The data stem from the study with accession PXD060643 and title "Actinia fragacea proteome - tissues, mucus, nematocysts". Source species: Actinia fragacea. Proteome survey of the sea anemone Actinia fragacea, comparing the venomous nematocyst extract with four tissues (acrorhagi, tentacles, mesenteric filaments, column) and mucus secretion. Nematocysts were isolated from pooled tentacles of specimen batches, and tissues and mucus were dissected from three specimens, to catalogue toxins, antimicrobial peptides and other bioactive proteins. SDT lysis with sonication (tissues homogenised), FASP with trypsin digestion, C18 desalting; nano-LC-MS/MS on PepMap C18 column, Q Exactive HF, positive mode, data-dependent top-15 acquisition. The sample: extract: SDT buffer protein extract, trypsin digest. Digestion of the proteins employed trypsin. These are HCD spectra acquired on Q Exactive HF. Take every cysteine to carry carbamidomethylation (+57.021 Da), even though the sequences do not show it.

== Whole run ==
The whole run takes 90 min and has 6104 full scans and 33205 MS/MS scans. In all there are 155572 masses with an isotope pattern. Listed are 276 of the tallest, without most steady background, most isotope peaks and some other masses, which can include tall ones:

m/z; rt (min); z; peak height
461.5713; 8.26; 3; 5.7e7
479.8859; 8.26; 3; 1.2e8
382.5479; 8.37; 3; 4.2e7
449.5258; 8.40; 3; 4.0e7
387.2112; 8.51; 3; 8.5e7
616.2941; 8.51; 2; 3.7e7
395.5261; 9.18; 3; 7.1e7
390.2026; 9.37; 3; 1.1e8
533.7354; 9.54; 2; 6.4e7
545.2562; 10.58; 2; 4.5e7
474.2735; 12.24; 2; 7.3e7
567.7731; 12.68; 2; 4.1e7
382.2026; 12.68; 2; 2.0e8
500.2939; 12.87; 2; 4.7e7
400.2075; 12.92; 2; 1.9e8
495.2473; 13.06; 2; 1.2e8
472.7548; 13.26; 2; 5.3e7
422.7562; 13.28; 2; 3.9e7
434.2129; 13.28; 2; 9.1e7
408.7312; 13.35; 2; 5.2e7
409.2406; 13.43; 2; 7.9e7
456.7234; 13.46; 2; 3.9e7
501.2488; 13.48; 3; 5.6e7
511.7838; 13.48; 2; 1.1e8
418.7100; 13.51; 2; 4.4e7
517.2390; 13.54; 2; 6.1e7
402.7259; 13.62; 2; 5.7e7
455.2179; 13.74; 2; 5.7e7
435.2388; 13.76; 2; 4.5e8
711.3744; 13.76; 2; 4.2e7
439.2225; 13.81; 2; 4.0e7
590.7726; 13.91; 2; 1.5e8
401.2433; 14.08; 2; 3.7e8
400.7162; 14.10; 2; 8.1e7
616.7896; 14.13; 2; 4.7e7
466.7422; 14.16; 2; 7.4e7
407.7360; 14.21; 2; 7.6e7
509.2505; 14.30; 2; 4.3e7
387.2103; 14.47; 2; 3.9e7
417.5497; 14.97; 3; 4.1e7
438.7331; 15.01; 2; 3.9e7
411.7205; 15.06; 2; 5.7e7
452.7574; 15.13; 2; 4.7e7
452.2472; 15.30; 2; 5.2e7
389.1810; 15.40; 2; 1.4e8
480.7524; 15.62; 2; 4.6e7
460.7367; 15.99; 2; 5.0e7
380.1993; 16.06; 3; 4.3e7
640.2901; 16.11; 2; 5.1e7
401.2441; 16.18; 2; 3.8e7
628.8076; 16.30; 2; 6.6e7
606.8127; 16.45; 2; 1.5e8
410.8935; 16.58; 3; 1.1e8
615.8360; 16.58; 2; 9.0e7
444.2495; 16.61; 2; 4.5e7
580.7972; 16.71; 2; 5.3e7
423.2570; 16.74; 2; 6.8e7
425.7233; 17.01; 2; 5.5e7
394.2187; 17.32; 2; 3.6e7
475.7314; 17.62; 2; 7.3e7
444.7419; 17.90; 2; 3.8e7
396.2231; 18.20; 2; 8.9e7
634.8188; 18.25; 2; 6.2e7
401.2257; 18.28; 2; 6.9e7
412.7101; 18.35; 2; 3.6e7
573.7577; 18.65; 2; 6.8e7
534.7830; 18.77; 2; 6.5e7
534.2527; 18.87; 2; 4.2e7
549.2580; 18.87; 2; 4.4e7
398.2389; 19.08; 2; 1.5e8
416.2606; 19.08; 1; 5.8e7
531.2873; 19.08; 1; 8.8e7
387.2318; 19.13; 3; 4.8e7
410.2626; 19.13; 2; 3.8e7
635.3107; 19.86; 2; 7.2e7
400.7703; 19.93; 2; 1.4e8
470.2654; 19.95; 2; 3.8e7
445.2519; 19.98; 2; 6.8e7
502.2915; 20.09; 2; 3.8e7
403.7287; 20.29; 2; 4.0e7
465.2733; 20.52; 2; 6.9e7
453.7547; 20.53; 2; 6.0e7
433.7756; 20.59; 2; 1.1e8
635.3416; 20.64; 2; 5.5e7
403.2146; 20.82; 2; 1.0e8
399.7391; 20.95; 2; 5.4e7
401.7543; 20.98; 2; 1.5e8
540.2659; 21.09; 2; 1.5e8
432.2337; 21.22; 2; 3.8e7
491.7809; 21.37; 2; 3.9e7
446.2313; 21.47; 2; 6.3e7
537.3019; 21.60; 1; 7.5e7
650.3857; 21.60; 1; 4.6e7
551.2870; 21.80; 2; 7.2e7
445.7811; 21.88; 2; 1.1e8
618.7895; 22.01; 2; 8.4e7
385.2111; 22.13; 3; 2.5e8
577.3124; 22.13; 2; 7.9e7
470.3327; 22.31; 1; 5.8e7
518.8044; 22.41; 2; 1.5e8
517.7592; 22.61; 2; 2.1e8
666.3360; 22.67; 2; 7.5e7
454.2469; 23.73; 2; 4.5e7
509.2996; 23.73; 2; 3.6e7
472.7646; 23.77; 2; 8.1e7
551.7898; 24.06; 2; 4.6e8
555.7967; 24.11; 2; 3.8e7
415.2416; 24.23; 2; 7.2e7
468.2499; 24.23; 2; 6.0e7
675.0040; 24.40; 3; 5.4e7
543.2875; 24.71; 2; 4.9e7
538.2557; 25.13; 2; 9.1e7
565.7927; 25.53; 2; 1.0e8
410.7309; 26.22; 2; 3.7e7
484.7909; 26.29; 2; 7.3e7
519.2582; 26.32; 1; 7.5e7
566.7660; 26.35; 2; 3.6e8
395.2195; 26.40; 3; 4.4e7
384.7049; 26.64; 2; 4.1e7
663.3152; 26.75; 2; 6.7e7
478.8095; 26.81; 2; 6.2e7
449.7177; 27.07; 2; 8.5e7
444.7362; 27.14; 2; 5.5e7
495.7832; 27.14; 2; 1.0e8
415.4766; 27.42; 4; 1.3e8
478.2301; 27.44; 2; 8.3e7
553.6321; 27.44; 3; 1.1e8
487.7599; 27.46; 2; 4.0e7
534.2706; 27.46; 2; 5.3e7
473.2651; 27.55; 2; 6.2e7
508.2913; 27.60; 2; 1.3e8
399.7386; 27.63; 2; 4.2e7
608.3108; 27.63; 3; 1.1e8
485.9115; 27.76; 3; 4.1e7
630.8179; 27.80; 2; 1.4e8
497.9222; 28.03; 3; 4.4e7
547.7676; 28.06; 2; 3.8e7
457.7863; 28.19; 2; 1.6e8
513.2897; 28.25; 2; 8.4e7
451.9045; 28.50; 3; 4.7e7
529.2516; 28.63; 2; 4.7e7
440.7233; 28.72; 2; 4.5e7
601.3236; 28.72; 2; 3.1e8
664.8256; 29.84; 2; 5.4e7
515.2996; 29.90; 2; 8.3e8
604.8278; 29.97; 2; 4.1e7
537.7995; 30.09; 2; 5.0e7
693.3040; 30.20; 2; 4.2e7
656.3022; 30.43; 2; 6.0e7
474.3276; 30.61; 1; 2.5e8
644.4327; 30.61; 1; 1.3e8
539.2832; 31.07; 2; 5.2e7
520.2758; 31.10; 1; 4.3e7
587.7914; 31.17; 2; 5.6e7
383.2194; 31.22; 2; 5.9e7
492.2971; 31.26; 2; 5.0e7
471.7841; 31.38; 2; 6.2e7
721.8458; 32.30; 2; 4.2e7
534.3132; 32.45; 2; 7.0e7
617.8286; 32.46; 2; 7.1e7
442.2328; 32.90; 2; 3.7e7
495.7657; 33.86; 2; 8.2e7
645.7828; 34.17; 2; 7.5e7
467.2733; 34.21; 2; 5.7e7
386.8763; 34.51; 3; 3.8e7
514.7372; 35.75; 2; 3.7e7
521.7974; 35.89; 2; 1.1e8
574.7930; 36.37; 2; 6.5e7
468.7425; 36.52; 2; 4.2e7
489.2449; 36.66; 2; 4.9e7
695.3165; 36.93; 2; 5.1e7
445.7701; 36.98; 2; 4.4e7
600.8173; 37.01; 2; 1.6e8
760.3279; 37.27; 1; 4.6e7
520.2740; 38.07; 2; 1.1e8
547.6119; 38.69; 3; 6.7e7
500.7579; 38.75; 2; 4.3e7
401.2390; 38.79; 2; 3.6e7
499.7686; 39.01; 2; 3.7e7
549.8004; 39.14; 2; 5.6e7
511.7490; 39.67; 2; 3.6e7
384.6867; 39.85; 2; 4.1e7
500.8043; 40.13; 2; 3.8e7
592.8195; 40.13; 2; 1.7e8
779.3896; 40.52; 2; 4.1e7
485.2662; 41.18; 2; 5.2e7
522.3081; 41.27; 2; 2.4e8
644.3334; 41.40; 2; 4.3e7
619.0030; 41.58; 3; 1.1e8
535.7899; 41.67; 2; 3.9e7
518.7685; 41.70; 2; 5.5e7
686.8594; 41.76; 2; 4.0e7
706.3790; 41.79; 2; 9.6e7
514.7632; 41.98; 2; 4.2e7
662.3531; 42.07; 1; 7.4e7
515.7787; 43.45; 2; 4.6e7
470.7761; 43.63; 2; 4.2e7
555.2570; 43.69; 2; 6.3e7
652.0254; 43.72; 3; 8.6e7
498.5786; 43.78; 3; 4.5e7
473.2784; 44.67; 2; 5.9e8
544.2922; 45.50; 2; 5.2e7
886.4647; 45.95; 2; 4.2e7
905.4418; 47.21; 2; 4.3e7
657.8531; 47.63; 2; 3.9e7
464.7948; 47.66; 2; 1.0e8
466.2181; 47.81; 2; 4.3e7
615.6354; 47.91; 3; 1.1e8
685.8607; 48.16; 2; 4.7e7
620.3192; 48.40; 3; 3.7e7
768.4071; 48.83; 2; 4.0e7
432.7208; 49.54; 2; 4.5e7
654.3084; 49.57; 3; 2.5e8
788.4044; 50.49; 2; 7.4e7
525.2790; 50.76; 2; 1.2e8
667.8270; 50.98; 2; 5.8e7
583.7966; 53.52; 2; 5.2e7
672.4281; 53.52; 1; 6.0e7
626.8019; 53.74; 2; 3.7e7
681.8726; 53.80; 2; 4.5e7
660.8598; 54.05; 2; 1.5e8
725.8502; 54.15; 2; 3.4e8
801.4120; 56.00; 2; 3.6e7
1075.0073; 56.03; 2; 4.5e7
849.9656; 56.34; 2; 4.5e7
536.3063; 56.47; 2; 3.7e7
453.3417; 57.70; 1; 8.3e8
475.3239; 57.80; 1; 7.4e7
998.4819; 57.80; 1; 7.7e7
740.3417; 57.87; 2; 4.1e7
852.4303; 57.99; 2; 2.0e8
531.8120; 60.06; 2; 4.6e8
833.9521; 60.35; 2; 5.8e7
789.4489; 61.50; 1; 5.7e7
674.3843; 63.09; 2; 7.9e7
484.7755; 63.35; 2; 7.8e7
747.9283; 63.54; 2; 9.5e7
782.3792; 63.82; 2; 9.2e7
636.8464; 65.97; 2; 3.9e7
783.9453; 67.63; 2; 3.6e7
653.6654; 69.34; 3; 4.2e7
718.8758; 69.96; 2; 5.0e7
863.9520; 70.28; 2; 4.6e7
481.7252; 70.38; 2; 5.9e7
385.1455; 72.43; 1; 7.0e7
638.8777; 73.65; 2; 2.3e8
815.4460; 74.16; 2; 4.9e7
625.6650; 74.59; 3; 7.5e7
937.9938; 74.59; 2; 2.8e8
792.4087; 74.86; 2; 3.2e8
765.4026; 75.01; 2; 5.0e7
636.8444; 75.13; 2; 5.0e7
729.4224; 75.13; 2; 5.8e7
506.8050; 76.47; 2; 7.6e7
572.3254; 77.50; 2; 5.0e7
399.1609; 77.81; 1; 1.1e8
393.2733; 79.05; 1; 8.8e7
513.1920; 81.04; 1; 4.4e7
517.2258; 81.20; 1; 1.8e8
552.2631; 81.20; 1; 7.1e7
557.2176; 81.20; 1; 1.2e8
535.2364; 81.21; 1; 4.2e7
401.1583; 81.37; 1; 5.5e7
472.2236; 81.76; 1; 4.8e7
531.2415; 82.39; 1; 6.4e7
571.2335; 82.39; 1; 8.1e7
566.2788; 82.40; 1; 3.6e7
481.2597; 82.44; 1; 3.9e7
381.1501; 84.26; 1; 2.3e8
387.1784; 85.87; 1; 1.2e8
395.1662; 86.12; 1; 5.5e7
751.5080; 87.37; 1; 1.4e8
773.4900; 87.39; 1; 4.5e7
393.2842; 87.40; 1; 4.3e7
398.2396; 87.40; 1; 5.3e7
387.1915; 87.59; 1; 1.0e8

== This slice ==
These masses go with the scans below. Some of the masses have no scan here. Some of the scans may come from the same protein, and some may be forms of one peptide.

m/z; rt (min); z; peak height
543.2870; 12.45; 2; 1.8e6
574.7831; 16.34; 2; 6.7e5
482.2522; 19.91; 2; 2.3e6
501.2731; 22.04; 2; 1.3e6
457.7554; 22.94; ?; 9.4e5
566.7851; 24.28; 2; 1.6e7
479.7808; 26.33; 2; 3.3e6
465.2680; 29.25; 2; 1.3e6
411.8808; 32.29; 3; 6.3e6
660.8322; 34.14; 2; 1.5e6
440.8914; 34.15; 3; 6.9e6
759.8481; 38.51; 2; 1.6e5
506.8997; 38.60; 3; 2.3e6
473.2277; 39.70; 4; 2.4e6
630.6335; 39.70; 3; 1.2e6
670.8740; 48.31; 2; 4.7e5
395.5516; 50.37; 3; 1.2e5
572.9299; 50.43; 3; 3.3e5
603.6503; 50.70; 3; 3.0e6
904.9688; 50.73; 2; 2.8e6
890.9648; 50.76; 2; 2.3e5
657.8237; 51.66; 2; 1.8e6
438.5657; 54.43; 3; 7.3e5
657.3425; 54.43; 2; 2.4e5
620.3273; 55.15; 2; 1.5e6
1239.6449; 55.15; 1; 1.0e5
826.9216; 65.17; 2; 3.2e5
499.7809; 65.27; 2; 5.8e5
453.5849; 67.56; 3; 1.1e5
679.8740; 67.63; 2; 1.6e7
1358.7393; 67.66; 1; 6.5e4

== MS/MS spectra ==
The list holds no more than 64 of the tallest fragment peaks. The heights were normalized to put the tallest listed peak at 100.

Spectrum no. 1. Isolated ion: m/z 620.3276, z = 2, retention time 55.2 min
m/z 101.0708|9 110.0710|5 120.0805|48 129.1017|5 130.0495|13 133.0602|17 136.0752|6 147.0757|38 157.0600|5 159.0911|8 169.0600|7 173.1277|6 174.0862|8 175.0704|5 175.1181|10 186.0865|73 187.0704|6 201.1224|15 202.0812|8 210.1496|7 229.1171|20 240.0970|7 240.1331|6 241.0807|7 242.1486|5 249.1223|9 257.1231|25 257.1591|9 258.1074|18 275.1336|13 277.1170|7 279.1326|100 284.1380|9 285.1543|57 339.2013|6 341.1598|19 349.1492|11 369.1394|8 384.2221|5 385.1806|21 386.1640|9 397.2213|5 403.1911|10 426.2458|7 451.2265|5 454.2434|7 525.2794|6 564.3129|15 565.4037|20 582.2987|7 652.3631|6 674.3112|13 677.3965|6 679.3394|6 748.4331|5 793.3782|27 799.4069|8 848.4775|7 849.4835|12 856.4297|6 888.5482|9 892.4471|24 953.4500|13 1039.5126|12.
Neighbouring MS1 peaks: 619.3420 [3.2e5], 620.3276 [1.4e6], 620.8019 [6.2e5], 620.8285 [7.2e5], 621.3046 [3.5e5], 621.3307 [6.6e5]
Assigned peaks: b2+ (186.0865); b3+ (285.1543); y1+ (147.0757); y2-H2O+ (257.1231); y3-H2O+ (385.1806); int. GPW (341.1598); y2-NH3+ (258.1074); y2+ (275.1336); y1-NH3+ (130.0495); y3+ (403.1911); y3-NH3+ (386.1640); a3+ (257.1591); imm. Q (101.0708); imm. W (159.0911); y6+ (799.4069); b2-NH3+ (169.0600); int. GPWI (454.2434); y7+ (856.4297); int. PWIQ (525.2794); b4+ (384.2221); int. PWI (397.2213)
Peptide matches:
1. ANVVGPWIQQQ 0.99

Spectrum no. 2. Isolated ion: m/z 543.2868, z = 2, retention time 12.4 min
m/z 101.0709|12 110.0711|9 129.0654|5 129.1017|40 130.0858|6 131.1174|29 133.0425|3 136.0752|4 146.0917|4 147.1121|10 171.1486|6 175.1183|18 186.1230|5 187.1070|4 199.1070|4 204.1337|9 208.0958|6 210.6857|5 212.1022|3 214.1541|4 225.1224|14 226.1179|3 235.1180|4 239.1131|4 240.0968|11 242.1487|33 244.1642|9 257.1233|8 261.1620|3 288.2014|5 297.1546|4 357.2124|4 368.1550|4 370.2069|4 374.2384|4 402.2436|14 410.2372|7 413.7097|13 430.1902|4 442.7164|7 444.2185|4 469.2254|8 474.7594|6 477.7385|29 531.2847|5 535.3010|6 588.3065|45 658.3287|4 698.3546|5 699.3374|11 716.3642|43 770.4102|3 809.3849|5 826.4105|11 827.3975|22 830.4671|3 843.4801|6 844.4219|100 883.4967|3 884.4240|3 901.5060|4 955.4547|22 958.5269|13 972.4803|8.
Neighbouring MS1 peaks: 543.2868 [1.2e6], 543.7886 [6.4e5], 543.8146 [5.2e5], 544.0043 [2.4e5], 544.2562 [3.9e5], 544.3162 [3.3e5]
Assigned peaks: y7+ (844.4219); y5+ (588.3065); y6+ (716.3642); b2+ (242.1487); y8-H2O++ (477.7385); y8-NH3+ (955.4547); y7-NH3+ (827.3975); y1+ (175.1183); b2-NH3+ (225.1224); y3+ (402.2436); y7-H2O++ (413.7097); imm. Q (101.0709); y7-H2O+ (826.4105); y6-NH3+ (699.3374); int. QQ (257.1233); y8+ (972.4803); y4+ (531.2847); y2+ (288.2014); y6-H2O+ (698.3546); b3+ (370.2069); a2+ (214.1541)
Peptide matches:
1. IQQQGENLR 0.99

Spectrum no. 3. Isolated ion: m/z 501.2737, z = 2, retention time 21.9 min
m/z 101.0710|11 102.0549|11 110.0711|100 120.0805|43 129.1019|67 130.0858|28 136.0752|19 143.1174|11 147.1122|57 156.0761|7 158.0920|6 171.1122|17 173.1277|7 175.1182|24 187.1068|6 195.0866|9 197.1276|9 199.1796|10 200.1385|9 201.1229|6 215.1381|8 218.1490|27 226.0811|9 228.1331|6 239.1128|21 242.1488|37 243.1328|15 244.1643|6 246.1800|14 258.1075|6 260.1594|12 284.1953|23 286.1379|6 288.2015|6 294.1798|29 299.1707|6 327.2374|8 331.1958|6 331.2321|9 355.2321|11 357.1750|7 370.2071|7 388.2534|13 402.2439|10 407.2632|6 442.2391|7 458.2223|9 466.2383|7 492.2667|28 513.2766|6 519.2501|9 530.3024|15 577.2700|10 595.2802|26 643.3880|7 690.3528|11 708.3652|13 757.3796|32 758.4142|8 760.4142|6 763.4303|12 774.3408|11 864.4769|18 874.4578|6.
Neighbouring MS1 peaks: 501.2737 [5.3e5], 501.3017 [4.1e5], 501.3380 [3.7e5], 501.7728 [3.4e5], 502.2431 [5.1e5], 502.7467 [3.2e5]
Assigned peaks: imm. H (110.0711); y1-H2O+ (129.1019); y1+ (147.1122); imm. F (120.0805); y2+ (294.1798); precursor-H2O++ (492.2667); y1-NH3+ (130.0858); b6+ (595.2802); b7+ (708.3652); b7-H2O+ (690.3528); b6-H2O+ (577.2700); b2-H2O+ (197.1276); b5+ (458.2223); b2+ (215.1381); int. LGDA (357.1750); y8-NH3++ (442.2391); int. LGD (286.1379); a3+ (244.1643); y3+ (407.2632)
Peptide matches:
1. TLGDAHLFK 0.70

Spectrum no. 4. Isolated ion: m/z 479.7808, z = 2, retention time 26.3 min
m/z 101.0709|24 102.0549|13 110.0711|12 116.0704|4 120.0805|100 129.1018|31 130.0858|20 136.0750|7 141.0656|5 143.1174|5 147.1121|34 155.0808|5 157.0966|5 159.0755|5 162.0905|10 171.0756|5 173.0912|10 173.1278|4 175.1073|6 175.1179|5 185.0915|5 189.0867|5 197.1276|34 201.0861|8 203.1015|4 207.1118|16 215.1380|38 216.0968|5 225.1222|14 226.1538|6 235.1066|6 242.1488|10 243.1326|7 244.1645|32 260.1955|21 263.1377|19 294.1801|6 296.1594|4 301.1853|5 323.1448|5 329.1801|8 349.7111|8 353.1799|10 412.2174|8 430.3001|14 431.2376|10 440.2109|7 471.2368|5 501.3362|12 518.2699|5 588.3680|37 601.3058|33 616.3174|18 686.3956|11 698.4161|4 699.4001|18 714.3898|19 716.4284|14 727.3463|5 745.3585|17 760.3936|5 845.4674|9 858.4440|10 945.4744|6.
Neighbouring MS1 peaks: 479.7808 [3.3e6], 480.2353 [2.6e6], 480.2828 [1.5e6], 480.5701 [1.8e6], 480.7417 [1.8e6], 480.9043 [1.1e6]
Assigned peaks: a2+ (215.1380); y6+ (588.3680); y1+ (147.1121); y1-H2O+ (129.1018); imm. Q (101.0709); y2+ (260.1955); y1-NH3+ (130.0858); y7-NH3+ (699.4001); y7+ (716.4284); y4+ (430.3001); b2-H2O+ (225.1222); a1+ (102.0549); y5+ (501.3362); int. AGI (242.1488); b3-H2O+ (353.1799); int. LQS (329.1801); y7-H2O++ (349.7111); b4-H2O+ (440.2109); b2+ (243.1326); int. SAG (216.0968); y7-H2O+ (698.4161)
Peptide matches:
1. ELQSAGIIK 0.99

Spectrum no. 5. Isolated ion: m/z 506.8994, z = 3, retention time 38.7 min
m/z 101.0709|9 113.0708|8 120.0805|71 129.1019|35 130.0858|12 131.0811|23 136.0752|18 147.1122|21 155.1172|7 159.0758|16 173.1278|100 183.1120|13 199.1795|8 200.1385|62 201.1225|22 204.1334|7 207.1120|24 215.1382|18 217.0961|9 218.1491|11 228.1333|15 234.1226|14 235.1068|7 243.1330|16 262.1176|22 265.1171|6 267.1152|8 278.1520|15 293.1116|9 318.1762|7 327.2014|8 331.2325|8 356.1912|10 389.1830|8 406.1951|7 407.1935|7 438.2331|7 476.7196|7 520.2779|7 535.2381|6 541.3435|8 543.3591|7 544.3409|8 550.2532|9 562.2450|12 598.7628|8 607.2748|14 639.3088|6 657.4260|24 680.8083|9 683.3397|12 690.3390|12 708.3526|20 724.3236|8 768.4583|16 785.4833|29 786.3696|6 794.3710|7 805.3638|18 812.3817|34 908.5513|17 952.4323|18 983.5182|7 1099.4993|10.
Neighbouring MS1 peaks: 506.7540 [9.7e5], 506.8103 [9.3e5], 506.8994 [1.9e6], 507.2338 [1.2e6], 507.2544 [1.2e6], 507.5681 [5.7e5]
Assigned peaks: imm. F (120.0805); y1-H2O+ (129.1019); a2+ (131.0811); y1+ (147.1122); y7+ (805.3638); y8+ (952.4323); b2+ (159.0758); a3+ (278.1520); y10++ (607.2748); y6+ (690.3390); y5+ (562.2450); y1-NH3+ (130.0858); y9+ (1099.4993); y9++ (550.2532); y11++ (680.8083); y12++ (724.3236); y10-NH3++ (598.7628); y2+ (204.1334); y3+ (318.1762); y8++ (476.7196)
Peptide matches:
1. ASFNFFDKDENGK 0.99

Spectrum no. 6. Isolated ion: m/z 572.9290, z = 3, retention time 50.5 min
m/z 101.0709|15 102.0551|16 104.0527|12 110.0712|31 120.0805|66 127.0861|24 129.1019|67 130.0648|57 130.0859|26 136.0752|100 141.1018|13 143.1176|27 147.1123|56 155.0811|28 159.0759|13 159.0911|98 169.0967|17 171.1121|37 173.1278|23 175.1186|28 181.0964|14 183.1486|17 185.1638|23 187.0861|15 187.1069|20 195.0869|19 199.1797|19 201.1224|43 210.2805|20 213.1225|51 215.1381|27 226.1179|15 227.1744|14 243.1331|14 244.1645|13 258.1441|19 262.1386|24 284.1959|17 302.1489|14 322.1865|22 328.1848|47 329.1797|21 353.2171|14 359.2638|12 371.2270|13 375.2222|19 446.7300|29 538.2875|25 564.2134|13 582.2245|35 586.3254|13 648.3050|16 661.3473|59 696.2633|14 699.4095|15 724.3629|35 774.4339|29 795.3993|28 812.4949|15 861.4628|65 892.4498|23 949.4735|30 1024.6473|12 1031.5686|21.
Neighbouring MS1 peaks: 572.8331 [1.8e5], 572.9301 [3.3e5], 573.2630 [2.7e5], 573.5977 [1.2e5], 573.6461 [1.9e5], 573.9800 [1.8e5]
Assigned peaks: imm. Y (136.0752); imm. W (159.0911); y1-H2O+ (129.1019); y1+ (147.1123); y5+ (724.3629); b6+ (582.2245); imm. H (110.0712); y8+ (949.4735); y7++ (446.7300); y6+ (795.3993); y1-NH3+ (130.0859); y4+ (538.2875); y2+ (262.1386); y7+ (892.4498); y3+ (375.2222); b2+ (195.0869); int. GPA (226.1179); b6-H2O+ (564.2134)
Peptide matches:
1. GHDNTGWGPAWYLDK 0.99

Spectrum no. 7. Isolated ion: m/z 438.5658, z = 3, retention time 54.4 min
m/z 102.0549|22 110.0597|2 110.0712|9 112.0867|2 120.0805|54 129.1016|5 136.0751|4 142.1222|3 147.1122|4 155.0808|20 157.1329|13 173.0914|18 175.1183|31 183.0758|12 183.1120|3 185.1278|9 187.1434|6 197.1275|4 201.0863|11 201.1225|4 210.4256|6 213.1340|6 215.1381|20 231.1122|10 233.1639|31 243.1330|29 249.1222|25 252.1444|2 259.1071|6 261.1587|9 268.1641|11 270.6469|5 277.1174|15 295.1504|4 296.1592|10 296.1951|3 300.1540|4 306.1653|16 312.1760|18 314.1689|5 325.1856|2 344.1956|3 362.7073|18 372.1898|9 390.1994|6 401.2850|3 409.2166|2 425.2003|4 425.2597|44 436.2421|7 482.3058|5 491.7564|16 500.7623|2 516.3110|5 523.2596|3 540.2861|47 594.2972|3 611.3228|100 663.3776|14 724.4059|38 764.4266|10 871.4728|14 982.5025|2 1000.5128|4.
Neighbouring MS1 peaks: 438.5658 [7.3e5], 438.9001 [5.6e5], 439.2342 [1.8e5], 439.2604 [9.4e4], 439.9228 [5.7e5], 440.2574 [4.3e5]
Assigned peaks: y5+ (611.3228); imm. F (120.0805); y4+ (540.2861); y3+ (425.2597); y6+ (724.4059); int. FL-CO (233.1639); y1+ (175.1183); int. LE (243.1330); int. EF-CO (249.1222); a1+ (102.0549); int. LE-CO (215.1381); a2+ (173.0914); y2+ (312.1760); y6++ (362.7073); y5++ (306.1653); y8-H2O++ (491.7564); int. EF (277.1174); y7+ (871.4728); int. AL-CO (157.1329); b2-H2O+ (183.0758); b2+ (201.0863); b3-H2O+ (296.1592); int. LEF-H2O (372.1898); int. FL (261.1587); imm. H (110.0712); int. AL (185.1278); y7++ (436.2421); y3++ (213.1340); int. EF-H2O (259.1071); int. LEF (390.1994); b3+ (314.1689); y4++ (270.6469); int. LAD (300.1540); y8+ (1000.5128); b4-H2O+ (425.2003); y2-NH3+ (295.1504); y5-NH3+ (594.2972); y4-NH3+ (523.2596); y8++ (500.7623); imm. R-NH3 (112.0867); y8-H2O+ (982.5025)
Peptide matches:
1. EALEFLADLHR 0.99

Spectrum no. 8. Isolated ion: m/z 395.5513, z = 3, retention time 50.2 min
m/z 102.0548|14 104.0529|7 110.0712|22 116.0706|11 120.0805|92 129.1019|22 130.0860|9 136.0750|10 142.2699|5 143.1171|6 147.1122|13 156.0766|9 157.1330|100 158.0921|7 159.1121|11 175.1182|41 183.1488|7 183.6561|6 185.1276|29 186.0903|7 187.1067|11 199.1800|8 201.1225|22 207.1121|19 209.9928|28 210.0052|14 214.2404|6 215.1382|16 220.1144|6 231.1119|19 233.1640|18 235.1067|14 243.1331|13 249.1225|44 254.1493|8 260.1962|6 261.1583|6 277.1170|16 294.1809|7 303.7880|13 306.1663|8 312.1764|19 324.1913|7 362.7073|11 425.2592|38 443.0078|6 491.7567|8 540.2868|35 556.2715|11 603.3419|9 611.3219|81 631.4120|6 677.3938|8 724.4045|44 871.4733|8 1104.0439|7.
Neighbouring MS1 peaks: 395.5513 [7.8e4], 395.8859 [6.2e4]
Relative to scan 7, the neutral mass is about 129.04 Da lighter. Recurring here: scan 7's y2+, y3+, y4+, y5+, y5++, y6+, y6++ and y7+. Shifted by that mass: that scan's b3+ to 185.1276 (b2+ here).
Assigned peaks: a2+ (157.1330); imm. F (120.0805); y5+ (611.3219); y6+ (724.4045); int. EF-CO (249.1225); y1+ (175.1182); y3+ (425.2592); y4+ (540.2868); b2+ (185.1276); imm. H (110.0712); y2+ (312.1764); int. FL-CO (233.1640); int. LE-CO (215.1382); int. EF (277.1170); imm. E (102.0548); int. LE (243.1331); y6++ (362.7073); y7+ (871.4733); y8-H2O++ (491.7567); y5++ (306.1663); y1-NH3+ (158.0921); int. FL (261.1583)
Peptide matches:
1. ALEFLADLHR 0.99

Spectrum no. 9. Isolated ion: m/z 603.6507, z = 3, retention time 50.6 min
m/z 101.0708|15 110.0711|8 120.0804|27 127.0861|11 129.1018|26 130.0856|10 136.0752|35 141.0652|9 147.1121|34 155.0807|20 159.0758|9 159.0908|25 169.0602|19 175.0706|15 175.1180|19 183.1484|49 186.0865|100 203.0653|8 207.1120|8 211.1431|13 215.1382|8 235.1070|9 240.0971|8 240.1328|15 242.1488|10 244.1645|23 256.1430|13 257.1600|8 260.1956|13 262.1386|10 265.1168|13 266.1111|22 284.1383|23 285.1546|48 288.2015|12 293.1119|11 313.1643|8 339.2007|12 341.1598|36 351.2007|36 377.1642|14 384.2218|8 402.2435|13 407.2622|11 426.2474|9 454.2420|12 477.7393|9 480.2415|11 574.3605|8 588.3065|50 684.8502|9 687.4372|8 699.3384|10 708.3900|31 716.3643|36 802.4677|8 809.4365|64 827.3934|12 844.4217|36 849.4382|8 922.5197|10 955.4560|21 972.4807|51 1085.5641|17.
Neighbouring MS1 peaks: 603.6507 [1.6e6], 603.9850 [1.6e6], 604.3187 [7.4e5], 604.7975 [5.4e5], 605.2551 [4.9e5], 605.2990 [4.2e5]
Relative to scan 1, the neutral mass is about 569.29 Da heavier. Shared peaks include that scan's b2+, b3+ and b4+. Shifted by that mass: that scan's y1+ to 716.3643 (y6+ here), y2+ to 844.4217 (y7+ here), y3+ to 972.4807 (y8+ here).
Assigned peaks: b2+ (186.0865); y8+ (972.4807); y5+ (588.3065); b3+ (285.1546); int. GPW (341.1598); y7+ (844.4217); y6+ (716.3643); imm. W (159.0908); y8-NH3+ (955.4560); b2-NH3+ (169.0602); y1+ (175.1180); y9+ (1085.5641); imm. Q (101.0708); y3+ (402.2435); y7-NH3+ (827.3934); int. GPWI (454.2420); y2+ (288.2015); y6-NH3+ (699.3384); y8-H2O++ (477.7393); y11++ (684.8502); a3+ (257.1600); b4+ (384.2218)
Peptide matches:
1. ANVVGPWIQQQGENLR 0.99

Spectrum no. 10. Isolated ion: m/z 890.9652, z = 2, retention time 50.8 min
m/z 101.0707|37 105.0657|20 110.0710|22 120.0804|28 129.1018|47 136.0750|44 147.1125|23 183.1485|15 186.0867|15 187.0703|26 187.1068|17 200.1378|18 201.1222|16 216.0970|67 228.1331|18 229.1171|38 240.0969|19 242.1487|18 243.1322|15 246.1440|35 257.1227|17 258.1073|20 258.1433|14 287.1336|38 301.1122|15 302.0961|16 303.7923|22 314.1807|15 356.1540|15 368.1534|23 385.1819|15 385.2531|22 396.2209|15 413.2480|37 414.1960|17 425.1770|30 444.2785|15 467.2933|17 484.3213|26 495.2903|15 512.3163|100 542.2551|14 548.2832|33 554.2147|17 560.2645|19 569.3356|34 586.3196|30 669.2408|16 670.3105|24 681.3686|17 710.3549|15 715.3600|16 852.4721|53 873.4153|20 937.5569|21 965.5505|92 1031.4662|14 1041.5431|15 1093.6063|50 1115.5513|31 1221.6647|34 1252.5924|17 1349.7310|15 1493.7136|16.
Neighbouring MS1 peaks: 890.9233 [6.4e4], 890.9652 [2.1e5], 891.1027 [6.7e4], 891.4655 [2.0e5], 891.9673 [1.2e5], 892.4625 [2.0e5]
Assigned peaks: b5+ (512.3163); b9+ (965.5505); b8+ (852.4721); b10+ (1093.6063); y2-NH3+ (229.1171); imm. Q (101.0707); b4+ (413.2480); y2+ (246.1440); b11+ (1221.6647); b6+ (569.3356); y9+ (1115.5513); int. GE (187.0703); a5+ (484.3213); y6-H2O+ (670.3105); a4+ (385.2531); a9+ (937.5569); y5+ (560.2645); int. IQ (242.1487); b2+ (200.1378); y2-H2O+ (228.1331); int. QQ (257.1227); y4-H2O+ (414.1960); y11-NH3+ (1252.5924); int. QQQ (385.1819); b3+ (314.1807); b12+ (1349.7310); b5-NH3+ (495.2903); b4-NH3+ (396.2209); int. AN (186.0867); int. GEN (301.1122); y5-H2O+ (542.2551)
Peptide matches:
1. KANVVGPWIQQQGENL 0.99

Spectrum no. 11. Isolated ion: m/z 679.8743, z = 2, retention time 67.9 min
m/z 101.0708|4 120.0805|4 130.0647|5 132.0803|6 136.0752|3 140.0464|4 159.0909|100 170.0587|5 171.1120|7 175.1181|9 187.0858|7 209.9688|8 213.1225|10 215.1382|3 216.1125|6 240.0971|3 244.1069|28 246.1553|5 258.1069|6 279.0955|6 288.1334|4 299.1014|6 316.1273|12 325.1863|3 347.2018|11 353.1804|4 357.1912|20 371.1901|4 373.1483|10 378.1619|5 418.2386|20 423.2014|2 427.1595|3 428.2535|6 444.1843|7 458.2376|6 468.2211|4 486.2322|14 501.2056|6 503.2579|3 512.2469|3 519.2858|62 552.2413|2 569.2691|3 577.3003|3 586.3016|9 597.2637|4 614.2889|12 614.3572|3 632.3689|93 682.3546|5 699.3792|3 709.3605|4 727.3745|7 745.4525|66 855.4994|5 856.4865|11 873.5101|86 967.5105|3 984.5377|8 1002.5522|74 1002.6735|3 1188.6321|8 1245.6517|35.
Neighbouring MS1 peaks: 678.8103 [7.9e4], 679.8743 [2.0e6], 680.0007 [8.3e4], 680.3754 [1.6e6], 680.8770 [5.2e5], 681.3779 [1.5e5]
Assigned peaks: imm. W (159.0909); y6+ (632.3689); y8+ (873.5101); y9+ (1002.5522); y7+ (745.4525); y5+ (519.2858); y11+ (1245.6517); int. GW (244.1069); y4+ (418.2386); b3+ (357.1912); b4+ (486.2322); int. WE (316.1273); b5+ (614.2889); y8-NH3+ (856.4865); y3+ (347.2018); int. GWE (373.1483); y10-NH3++ (586.3016); y1+ (175.1181); y10+ (1188.6321); y9-H2O+ (984.5377); b2+ (171.1120); int. WEQ (444.1843); b6+ (727.3745); int. GW-CO (216.1125); int. GWEQ (501.2056); y8-H2O++ (428.2535); a4+ (458.2376); int. EQ (258.1069); y2+ (246.1553); y8-H2O+ (855.4994); int. EQL-H2O (353.1804); imm. Q (101.0708); int. WE-CO (288.1334); b4-H2O+ (468.2211); b6-H2O+ (709.3605); b5-NH3+ (597.2637); int. EQL (371.1901); int. EQ-H2O (240.0971); y6-H2O+ (614.3572); a6+ (699.3792); int. LT (215.1382)
Peptide matches:
1. IGWEQLLTATAR 0.99

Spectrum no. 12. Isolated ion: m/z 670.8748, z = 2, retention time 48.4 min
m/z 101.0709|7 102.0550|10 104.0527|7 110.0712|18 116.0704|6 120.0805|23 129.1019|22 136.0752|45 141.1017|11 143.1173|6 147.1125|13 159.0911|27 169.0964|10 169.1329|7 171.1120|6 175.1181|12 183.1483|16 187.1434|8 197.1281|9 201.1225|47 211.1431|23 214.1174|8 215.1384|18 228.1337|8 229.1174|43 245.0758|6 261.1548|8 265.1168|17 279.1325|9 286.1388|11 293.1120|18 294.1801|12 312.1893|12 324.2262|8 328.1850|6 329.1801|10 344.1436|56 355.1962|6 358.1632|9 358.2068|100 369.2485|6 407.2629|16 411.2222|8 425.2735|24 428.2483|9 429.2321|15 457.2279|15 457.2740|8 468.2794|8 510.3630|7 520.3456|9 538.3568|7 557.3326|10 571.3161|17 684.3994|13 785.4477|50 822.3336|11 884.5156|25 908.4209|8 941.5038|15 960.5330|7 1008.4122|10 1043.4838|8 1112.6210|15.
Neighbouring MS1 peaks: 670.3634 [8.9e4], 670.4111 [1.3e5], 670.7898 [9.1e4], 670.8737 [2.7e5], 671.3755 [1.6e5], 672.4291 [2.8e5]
Assigned peaks: y4+ (358.2068); b3+ (344.1436); y8+ (785.4477); a2+ (201.1225); b2+ (229.1174); y9+ (884.5156); y1-H2O+ (129.1019); int. TI (215.1384); y6+ (571.3161); y11+ (1112.6210); b4+ (457.2279); a4+ (429.2321); y1+ (147.1125); y7+ (684.3994); int. TIN (329.1801); imm. E (102.0550); int. VP (197.1281); int. VTIN (428.2483); int. TI-CO (187.1434); int. IN (228.1337); int. NV (214.1174); y5+ (457.2740); y3+ (261.1548); int. VP-CO (169.1329); int. ED (245.0758); int. DLV (328.1850)
Peptide matches:
1. VEDLVTINVPGGK 0.99

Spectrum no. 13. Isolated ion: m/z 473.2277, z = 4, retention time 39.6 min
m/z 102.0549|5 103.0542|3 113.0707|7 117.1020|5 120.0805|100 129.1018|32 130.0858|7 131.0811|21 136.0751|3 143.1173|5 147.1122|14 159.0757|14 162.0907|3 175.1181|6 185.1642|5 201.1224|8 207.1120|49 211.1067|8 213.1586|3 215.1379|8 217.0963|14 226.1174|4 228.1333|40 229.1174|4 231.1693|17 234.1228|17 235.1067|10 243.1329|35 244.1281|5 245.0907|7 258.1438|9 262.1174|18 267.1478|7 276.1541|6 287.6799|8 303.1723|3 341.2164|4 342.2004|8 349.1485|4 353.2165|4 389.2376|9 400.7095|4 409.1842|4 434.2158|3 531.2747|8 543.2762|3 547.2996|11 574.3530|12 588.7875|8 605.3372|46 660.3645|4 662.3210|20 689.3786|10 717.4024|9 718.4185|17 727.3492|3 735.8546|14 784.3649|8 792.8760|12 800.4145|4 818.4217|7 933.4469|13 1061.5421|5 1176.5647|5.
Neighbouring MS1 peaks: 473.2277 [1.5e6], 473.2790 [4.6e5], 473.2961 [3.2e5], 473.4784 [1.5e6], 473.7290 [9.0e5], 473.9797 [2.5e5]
Against scan 5, the neutral mass is about 371.21 Da heavier. Shared peaks include that scan's b2+ and y1+. Moved by the same mass, divided by the ion's charge: scan 5's y3+ to 689.3786 (y6+ here), y5+ to 933.4469 (y8+ here), y6+ to 1061.5421 (y9+ here), y7+ to 1176.5647 (y10+ here), y8++ to 662.3210 (y11++ here).
Assigned peaks: imm. F (120.0805); int. SF-CO (207.1120); int. LE (243.1329); y1-H2O+ (129.1018); a2+ (131.0811); y11++ (662.3210); int. FN (262.1174); int. FN-CO (234.1228); int. SF-H2O (217.0963); y12++ (735.8546); b2+ (159.0757); y1+ (147.1122); y8+ (933.4469); y5+ (574.3530); y13++ (792.8760); y6+ (689.3786); int. SF (235.1067); y3+ (389.2376); y2-H2O+ (258.1438); y10++ (588.7875); y13-NH3++ (784.3649); y5++ (287.6799); y9++ (531.2747); int. LE-CO (215.1379); y7+ (818.4217); y1-NH3+ (130.0858); y2+ (276.1541); imm. E (102.0549); int. DK (244.1281); y10+ (1176.5647); y9+ (1061.5421); y7-H2O++ (400.7095); int. SFN (349.1485); int. FNF (409.1842); y7-H2O+ (800.4145); y12-NH3++ (727.3492)
Peptide matches:
1. ASFNFFDKDEN(deam)GKLEK 0.99

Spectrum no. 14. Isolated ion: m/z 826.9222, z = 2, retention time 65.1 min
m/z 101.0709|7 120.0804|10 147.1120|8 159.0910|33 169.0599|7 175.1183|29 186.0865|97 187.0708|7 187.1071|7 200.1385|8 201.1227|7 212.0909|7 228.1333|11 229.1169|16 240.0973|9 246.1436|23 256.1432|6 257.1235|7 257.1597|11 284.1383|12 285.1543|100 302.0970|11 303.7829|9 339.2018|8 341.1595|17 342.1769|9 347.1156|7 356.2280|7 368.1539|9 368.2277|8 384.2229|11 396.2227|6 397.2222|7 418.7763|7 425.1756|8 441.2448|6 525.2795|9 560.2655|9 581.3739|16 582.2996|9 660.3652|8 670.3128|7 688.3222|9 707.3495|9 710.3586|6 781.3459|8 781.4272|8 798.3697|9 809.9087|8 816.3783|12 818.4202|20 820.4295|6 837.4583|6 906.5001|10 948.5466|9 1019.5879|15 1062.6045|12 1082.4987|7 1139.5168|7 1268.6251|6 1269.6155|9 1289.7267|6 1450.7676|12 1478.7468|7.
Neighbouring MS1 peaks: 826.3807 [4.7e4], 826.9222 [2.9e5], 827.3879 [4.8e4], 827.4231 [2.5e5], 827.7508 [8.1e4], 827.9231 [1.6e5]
Against scan 10, the neutral mass is about 128.09 Da lighter. Recurring here: scan 10's y2+ and y5+. Shifted by that mass: that scan's b4+ to 285.1543 (b3+ here), b5+ to 384.2229 (b4+ here), b6+ to 441.2448 (b5+ here), b9+ to 837.4583 (b8+ here).
Assigned peaks: b3+ (285.1543); b2+ (186.0865); imm. W (159.0910); y2+ (246.1436); int. GPW (341.1595); y2-NH3+ (229.1169); y7+ (816.3783); int. PW (284.1383); y2-H2O+ (228.1333); a3+ (257.1597); b4+ (384.2229); y7-H2O+ (798.3697); y6+ (688.3222); y5+ (560.2655); b7-NH3+ (707.3495); int. PWIQ (525.2795); y11+ (1269.6155); y6-H2O+ (670.3128); int. GE (187.0708); int. QQ (257.1235); b2-NH3+ (169.0599); int. PWI (397.2222); a4+ (356.2280); imm. Q (101.0709); b8+ (837.4583); int. PW-CO (256.1432); b5+ (441.2448); b8-NH3+ (820.4295)
Peptide matches:
1. ANVVGPWIQQQGENL 0.99

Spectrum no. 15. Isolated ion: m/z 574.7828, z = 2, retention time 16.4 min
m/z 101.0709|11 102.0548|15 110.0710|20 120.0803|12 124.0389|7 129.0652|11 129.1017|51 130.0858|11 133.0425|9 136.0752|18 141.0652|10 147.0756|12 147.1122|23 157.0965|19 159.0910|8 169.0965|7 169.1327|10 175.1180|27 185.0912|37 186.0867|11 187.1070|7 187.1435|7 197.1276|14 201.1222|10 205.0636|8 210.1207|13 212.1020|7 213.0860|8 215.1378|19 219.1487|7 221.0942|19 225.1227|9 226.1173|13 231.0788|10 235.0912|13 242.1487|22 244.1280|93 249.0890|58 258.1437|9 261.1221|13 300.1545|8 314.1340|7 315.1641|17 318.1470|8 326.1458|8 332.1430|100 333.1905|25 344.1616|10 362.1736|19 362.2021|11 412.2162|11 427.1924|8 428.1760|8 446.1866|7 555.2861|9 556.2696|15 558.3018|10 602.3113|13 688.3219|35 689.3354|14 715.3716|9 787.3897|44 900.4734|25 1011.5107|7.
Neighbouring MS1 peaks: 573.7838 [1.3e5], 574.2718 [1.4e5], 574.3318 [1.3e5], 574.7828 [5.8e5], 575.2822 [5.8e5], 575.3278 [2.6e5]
Assigned peaks: b2+ (249.0890); y1-H2O+ (129.1017); y7+ (787.3897); b2-CH4SO+ (185.0912); y6+ (688.3219); y8+ (900.4734); y1+ (147.1122); b3+ (362.1736); a2+ (221.0942); y5-NH3+ (556.2696); y1-NH3+ (130.0858); y3+ (362.2021); b3-H2O+ (344.1616); b2-H2O+ (231.0788); y5-H2O+ (555.2861); int. PNNT (427.1924); int. PNN (326.1458)
Peptide matches:
1. M(ox)TIVDPNNTK 0.99

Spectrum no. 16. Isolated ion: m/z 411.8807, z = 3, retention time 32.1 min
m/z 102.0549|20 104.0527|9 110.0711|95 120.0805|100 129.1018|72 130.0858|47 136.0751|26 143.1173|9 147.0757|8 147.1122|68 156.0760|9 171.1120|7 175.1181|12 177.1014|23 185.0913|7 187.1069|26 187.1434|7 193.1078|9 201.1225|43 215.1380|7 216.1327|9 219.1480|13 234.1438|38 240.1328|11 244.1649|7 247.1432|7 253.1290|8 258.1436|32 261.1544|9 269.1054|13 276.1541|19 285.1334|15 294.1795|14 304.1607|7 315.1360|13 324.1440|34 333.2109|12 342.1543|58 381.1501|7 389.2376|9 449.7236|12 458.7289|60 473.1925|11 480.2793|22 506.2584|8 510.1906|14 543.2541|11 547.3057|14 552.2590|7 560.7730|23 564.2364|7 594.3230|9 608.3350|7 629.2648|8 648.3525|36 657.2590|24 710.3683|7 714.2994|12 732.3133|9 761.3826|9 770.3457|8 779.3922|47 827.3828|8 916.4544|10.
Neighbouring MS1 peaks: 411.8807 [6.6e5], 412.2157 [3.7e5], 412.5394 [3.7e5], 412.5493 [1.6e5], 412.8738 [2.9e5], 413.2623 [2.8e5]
Assigned peaks: imm. F (120.0805); imm. H (110.0711); y1-H2O+ (129.1018); y1+ (147.1122); y8++ (458.7289); int. GFH (342.1543); y7+ (779.3922); y1-NH3+ (130.0858); y6+ (648.3525); y2-H2O+ (258.1436); y10++ (560.7730); imm. E (102.0549); y2+ (276.1541); int. FH (285.1334); y5+ (547.3057); int. HM (269.1054); y8-H2O++ (449.7236); int. GFHM (473.1925); y8+ (916.4544); y3+ (389.2376); imm. M (104.0527); y7-H2O+ (761.3826); a2+ (143.1173); b8-H2O+ (827.3828); b2+ (171.1120); y10-NH3++ (552.2590); int. TL-CO (187.1434); int. TL (215.1380)
Peptide matches:
1. IGFHMTGTLEK 0.99

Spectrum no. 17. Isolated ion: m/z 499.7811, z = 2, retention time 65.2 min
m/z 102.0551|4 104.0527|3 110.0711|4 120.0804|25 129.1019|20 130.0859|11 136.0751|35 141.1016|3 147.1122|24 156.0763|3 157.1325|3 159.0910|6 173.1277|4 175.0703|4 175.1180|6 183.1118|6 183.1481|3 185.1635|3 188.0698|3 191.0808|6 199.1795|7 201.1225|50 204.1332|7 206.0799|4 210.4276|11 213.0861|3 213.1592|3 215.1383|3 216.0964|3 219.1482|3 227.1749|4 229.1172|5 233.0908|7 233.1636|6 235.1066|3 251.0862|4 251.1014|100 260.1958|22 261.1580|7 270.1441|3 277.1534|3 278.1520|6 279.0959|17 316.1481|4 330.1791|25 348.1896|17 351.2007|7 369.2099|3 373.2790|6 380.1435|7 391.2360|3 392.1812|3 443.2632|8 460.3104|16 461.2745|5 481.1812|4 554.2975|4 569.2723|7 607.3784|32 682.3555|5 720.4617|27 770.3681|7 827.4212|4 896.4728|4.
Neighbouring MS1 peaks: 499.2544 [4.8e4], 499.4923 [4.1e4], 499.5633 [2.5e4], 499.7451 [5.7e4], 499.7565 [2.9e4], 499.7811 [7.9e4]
Assigned peaks: a2+ (251.1014); int. SI (201.1225); imm. Y (136.0751); y5+ (607.3784); y6+ (720.4617); imm. F (120.0804); int. IFS-H2O (330.1791); y1+ (147.1122); y2+ (260.1958); y1-H2O+ (129.1019); b2+ (279.0959); int. IFS (348.1896); y4+ (460.3104); y1-NH3+ (130.0859); int. IF (261.1580); int. II-CO (199.1795); int. IF-CO (233.1636); int. SI-H2O (183.1118); y3+ (373.2790); int. IFSI (461.2745); int. II (227.1749); int. SI-CO (173.1277); b3+ (392.1812); int. YI (277.1534); int. FS (235.1066)
Peptide matches:
1. DYIFSIIK 0.99

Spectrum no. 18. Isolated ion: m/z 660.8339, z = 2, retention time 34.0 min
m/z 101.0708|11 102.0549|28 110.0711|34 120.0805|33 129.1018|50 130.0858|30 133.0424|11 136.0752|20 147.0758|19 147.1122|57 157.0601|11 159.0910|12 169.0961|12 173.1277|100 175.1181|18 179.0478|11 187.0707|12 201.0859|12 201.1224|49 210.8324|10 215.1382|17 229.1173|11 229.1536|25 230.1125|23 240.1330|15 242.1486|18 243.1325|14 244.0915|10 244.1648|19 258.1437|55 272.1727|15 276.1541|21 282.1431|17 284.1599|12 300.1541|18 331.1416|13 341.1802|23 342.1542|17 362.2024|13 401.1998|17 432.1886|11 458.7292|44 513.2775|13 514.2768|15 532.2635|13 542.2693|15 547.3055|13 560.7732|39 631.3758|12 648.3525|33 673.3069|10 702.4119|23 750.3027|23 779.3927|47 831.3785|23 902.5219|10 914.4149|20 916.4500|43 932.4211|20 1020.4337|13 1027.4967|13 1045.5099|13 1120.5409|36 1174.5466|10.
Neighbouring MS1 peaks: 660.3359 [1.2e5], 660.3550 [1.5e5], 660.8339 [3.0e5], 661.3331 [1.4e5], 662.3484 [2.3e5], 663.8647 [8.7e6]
Against scan 16, this peptide measures about 87.03 Da heavier. Shared peaks include that scan's y1+, y2+, y5+, y6+, y7+, y8+, y8++ and y10++. Moved by the same mass: that scan's b2+ to 258.1437 (b3+ here).
Assigned peaks: a2+ (173.1277); y1+ (147.1122); b3+ (258.1437); y1-H2O+ (129.1018); b2+ (201.1224); y7+ (779.3927); y8++ (458.7292); y8+ (916.4500); y10++ (560.7732); y10+ (1120.5409); imm. H (110.0711); y6+ (648.3525); imm. F (120.0805); y1-NH3+ (130.0858); imm. E (102.0549); b8+ (831.3785); y2+ (276.1541); b9+ (932.4211); b9-H2O+ (914.4149); int. GTLE (401.1998); int. TL (215.1382); int. GFH (342.1542); a5+ (514.2768); b5+ (542.2693); b3-H2O+ (240.1330); int. LE (243.1325); b10+ (1045.5099); y9++ (532.2635); y5+ (547.3055); b10-H2O+ (1027.4967); b6+ (673.3069); b11+ (1174.5466)
Peptide matches:
1. SIGFHMTGTLEK 0.99

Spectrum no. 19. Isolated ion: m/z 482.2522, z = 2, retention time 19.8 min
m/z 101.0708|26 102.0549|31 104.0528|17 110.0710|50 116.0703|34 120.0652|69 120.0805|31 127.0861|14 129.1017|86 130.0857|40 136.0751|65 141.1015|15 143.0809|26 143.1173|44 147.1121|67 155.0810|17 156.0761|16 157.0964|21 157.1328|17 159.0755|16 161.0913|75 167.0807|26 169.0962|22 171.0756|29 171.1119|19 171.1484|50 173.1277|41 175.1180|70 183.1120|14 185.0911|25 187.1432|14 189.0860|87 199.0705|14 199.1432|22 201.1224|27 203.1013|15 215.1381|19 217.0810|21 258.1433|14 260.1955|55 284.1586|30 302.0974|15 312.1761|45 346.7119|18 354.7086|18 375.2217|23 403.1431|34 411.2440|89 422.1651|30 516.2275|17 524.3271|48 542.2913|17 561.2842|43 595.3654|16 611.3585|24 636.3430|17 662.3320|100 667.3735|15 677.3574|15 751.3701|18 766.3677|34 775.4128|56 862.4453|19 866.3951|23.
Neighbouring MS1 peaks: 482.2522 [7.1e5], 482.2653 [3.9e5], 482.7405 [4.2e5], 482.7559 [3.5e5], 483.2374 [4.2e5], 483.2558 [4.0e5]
Assigned peaks: y6+ (662.3320); b2+ (189.0860); y1-H2O+ (129.1017); a2+ (161.0913); y1+ (147.1121); y7+ (775.4128); y2+ (260.1955); y5+ (561.2842); y1-NH3+ (130.0857); int. TGED (403.1431); imm. E (102.0549); b3-H2O+ (284.1586); b2-H2O+ (171.0756); y3+ (375.2217); y8+ (862.4453); int. GED (302.0974)
Peptide matches:
1. TSLTGEDIK 0.99

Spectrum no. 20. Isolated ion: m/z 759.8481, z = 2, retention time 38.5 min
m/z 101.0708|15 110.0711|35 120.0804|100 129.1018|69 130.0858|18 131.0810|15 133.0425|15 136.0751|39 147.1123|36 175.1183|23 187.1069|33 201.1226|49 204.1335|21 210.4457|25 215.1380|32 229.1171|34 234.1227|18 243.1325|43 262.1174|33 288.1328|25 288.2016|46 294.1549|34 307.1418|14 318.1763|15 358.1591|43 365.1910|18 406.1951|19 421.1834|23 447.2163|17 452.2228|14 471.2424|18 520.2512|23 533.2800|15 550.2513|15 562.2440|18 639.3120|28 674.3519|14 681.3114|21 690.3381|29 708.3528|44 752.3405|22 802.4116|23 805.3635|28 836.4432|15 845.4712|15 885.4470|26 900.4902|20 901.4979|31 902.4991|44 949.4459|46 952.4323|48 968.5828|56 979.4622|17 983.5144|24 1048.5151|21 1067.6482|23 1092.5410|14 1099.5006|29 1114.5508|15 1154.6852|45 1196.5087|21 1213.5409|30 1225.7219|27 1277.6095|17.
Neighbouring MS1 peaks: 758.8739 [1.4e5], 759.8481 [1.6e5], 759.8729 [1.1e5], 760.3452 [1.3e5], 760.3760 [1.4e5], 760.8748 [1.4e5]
Same neutral mass as scan 5, at another charge and at about the same time. The peaks in common include scan 5's y2+, y3+, y5+, y6+, y7+, y8+, y9+ and y9++.
Assigned peaks: imm. F (120.0804); y1-H2O+ (129.1018); y8+ (952.4323); y1+ (147.1123); y2-NH3+ (187.1069); y10+ (1213.5409); y9+ (1099.5006); y6+ (690.3381); y7+ (805.3635); b3-H2O+ (288.1328); y2+ (204.1335); y10-NH3+ (1196.5087); y5+ (562.2440); y1-NH3+ (130.0858); y4+ (447.2163); y9++ (550.2513); y3+ (318.1763); a2+ (131.0810)
Peptide matches:
1. ASFNFFDKDENGK 0.99

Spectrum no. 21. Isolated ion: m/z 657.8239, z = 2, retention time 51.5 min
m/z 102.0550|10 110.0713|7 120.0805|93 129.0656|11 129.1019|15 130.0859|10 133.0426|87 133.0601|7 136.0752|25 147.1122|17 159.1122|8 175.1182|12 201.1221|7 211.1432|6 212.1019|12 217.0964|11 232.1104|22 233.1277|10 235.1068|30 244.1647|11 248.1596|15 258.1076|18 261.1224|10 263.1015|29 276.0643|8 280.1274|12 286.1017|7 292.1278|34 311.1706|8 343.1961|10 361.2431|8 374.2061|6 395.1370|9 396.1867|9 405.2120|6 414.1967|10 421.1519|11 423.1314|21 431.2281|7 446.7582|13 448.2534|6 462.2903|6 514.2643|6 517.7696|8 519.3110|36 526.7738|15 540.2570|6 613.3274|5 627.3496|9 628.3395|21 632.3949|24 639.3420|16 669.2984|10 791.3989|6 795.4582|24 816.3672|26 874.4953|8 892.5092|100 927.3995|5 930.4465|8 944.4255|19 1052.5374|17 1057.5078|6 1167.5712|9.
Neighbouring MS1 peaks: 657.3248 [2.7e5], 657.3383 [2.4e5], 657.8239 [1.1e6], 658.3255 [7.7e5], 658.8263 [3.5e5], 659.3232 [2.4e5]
Assigned peaks: y8+ (892.5092); imm. F (120.0805); imm. C(cam) (133.0426); y5+ (519.3110); a2+ (235.1068); b2+ (263.1015); imm. Y (136.0752); y6+ (632.3949); y7+ (795.4582); b3+ (423.1314); y1+ (147.1122); y9+ (1052.5374); y1-H2O+ (129.1019); y2+ (248.1596); y9++ (526.7738); y8++ (446.7582); int. CPY (421.1519); int. PY-CO (233.1277); y1-NH3+ (130.0859); int. PY (261.1224); a3+ (395.1370); y10+ (1167.5712); y3+ (361.2431); int. DC (276.0643); y9-H2O++ (517.7696); y8-H2O+ (874.4953); int. PYLG (431.2281); int. PYL (374.2061); y4+ (462.2903)
Peptide matches:
1. FDCPYLGTLTK 0.99

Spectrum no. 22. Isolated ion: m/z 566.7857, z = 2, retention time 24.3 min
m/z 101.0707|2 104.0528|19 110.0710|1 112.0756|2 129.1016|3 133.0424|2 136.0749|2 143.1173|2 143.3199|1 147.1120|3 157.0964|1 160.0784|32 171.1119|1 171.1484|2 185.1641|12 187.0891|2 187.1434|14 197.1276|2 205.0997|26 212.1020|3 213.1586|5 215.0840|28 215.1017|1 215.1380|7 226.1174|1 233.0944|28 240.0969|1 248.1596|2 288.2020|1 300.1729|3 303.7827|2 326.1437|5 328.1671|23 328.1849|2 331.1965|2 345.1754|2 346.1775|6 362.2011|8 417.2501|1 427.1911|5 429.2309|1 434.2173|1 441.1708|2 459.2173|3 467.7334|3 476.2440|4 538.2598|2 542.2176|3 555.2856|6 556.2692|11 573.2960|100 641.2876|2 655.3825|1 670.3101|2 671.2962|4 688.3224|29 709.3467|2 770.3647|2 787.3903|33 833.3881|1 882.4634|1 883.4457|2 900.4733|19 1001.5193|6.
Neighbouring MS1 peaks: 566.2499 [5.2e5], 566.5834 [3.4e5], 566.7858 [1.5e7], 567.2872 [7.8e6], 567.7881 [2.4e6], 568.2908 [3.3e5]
Compared with scan 15, this peptide measures about 15.99 Da lighter. Shared peaks include scan 15's y1+, y3+, y6+, y7+ and y8+. Shifted by that mass: scan 15's b2+ to 233.0944, b3+ to 346.1775.
Assigned peaks: y5+ (573.2960); y7+ (787.3903); y6+ (688.3224); b2-H2O+ (215.0840); b2+ (233.0944); a2+ (205.0997); b3-H2O+ (328.1671); imm. M (104.0528); y8+ (900.4733); int. TI-CO (187.1434); int. IV-CO (185.1641); y5-NH3+ (556.2692); y3+ (362.2011); int. TI (215.1380); y9+ (1001.5193); y5-H2O+ (555.2856); b3+ (346.1775); int. PNN (326.1437); int. IV (213.1586); int. PNNT (427.1911); y4+ (476.2440); y6-NH3+ (671.2962); int. PN (212.1020); y4-NH3+ (459.2173); y1-H2O+ (129.1016); y1+ (147.1120); y6-H2O+ (670.3101); int. IVD (328.1849); int. TI-H2O (197.1276); y7-NH3+ (770.3647); y2+ (248.1596); int. DPNN (441.1708); y8-NH3+ (883.4457); y3-NH3+ (345.1754); y8-H2O+ (882.4634); int. TIVD (429.2309); int. VD (215.1017)
Peptide matches:
1. MTIVDPNNTK 0.99

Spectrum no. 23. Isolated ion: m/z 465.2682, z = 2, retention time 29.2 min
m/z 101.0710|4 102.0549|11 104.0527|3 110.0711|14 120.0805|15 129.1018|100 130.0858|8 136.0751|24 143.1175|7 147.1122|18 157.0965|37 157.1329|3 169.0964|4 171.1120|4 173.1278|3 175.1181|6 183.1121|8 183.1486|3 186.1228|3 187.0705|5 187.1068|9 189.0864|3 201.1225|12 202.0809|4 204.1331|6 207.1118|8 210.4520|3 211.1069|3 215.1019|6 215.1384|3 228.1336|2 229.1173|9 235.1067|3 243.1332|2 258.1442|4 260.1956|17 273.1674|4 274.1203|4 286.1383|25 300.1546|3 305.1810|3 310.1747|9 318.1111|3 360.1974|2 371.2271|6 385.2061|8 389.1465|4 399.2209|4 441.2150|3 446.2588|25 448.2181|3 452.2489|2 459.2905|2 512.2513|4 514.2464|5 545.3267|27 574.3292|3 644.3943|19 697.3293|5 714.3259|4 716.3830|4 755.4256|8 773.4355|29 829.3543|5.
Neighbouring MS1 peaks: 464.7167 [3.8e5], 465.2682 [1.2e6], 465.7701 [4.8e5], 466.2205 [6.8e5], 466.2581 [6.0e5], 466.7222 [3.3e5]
Assigned peaks: a2+ (129.1018); b2+ (157.0965); y7+ (773.4355); y5+ (545.3267); y4+ (446.2588); b3+ (286.1383); y6+ (644.3943); y1+ (147.1122); y2+ (260.1956); int. VE-CO (201.1225); imm. E (102.0549); int. VE (229.1173); y1-NH3+ (130.0858); b4+ (385.2061); y7-H2O+ (755.4256); y3-H2O+ (371.2271); int. GE (187.0705); y5++ (273.1674); a3+ (258.1442); int. VGEI (399.2209); int. GEI (300.1546); int. VE-H2O (211.1069); int. EI-CO (215.1384); int. EI (243.1332)
Peptide matches:
1. GVEVVGEIK 0.90

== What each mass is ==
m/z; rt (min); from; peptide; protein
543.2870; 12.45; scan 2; IQQQGENLR; Alpha-actinin-1-like (A0A6P8HXB0)
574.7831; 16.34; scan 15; M(ox)TIVDPNNTK; Alpha-actinin-1-like (A0A6P8HXB0)
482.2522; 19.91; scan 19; TSLTGEDIK; Alpha-actinin-1-like (A0A6P8HXB0)
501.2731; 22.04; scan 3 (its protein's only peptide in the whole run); TLGDAHLFK (uncertain); Tetratricopeptide repeat protein 28-like (A0A6P8JGM7), if the peptide is right (rests on one peptide)
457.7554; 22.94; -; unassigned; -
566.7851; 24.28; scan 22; MTIVDPNNTK; Alpha-actinin-1-like (A0A6P8HXB0)
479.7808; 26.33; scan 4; ELQSAGIIK; Uncharacterized protein LOC116306425 isoform X1 (A0A6P8IYU9)
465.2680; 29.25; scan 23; GVEVVGEIK; Malate synthase (A0A6P8J861)
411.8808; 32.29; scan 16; IGFHMTGTLEK; Alpha-actinin-1-like (A0A6P8HXB0)
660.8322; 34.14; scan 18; SIGFHMTGTLEK; Alpha-actinin-1-like (A0A6P8HXB0)
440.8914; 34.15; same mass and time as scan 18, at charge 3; SIGFHMTGTLEK; Alpha-actinin-1-like (A0A6P8HXB0)
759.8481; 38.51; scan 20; ASFNFFDKDENGK; Alpha-actinin-1-like (A0A6P8HXB0)
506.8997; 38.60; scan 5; ASFNFFDKDENGK; Alpha-actinin-1-like (A0A6P8HXB0)
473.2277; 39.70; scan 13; ASFNFFDKDEN(deam)GKLEK; Alpha-actinin-1-like (A0A6P8HXB0)
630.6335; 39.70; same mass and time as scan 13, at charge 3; ASFNFFDKDEN(deam)GKLEK; Alpha-actinin-1-like (A0A6P8HXB0)
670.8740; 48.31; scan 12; VEDLVTINVPGGK; Malate synthase (A0A6P8J861)
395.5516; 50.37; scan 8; ALEFLADLHR; Malate synthase (A0A6P8J861)
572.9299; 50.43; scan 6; GHDNTGWGPAWYLDK; Uncharacterized protein LOC116306425 isoform X1 (A0A6P8IYU9)
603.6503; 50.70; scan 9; ANVVGPWIQQQGENLR; Alpha-actinin-1-like (A0A6P8HXB0)
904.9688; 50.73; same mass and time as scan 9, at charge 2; ANVVGPWIQQQGENLR; Alpha-actinin-1-like (A0A6P8HXB0)
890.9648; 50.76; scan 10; KANVVGPWIQQQGENL; Alpha-actinin-1-like (A0A6P8HXB0)
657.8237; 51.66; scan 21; FDCPYLGTLTK; Uncharacterized protein LOC116306425 isoform X1 (A0A6P8IYU9)
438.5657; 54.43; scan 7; EALEFLADLHR; Malate synthase (A0A6P8J861)
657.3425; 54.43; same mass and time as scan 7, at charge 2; EALEFLADLHR; Malate synthase (A0A6P8J861)
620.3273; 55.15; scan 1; ANVVGPWIQQQ; Alpha-actinin-1-like (A0A6P8HXB0)
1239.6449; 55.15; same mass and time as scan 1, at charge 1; ANVVGPWIQQQ; Alpha-actinin-1-like (A0A6P8HXB0)
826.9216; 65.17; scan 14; ANVVGPWIQQQGENL; Alpha-actinin-1-like (A0A6P8HXB0)
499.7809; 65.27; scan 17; DYIFSIIK; Malate synthase (A0A6P8J861)
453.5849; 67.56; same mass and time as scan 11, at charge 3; IGWEQLLTATAR; Alpha-actinin-1-like (A0A6P8HXB0)
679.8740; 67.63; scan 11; IGWEQLLTATAR; Alpha-actinin-1-like (A0A6P8HXB0)
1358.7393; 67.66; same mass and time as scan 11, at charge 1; IGWEQLLTATAR; Alpha-actinin-1-like (A0A6P8HXB0)

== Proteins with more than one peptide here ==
- Scans 1, 2, 5, 9, 10, 11, 13, 14, 15, 16, 18, 19, 20 and 22: 12 peptides of Alpha-actinin-1-like (LOC116297027, A0A6P8HXB0, Actinia tenebrosa). These scans cover residues 581-589, 626-654, 703-714, 741-756 and 784-793 of its 880 residues.
- Scans 4, 6 and 21: 3 peptides of Uncharacterized protein LOC116306425 isoform X1 (LOC116306425, A0A6P8IYU9, Actinia tenebrosa). These scans cover residues 340-350, 354-368 and 760-768 of its 1278 residues.
- Scans 7, 8, 12, 17 and 23: 5 peptides of Malate synthase (LOC116307235, A0A6P8J861, Actinia tenebrosa). These scans cover residues 72-80, 90-100, 337-344 and 461-473 of its 593 residues.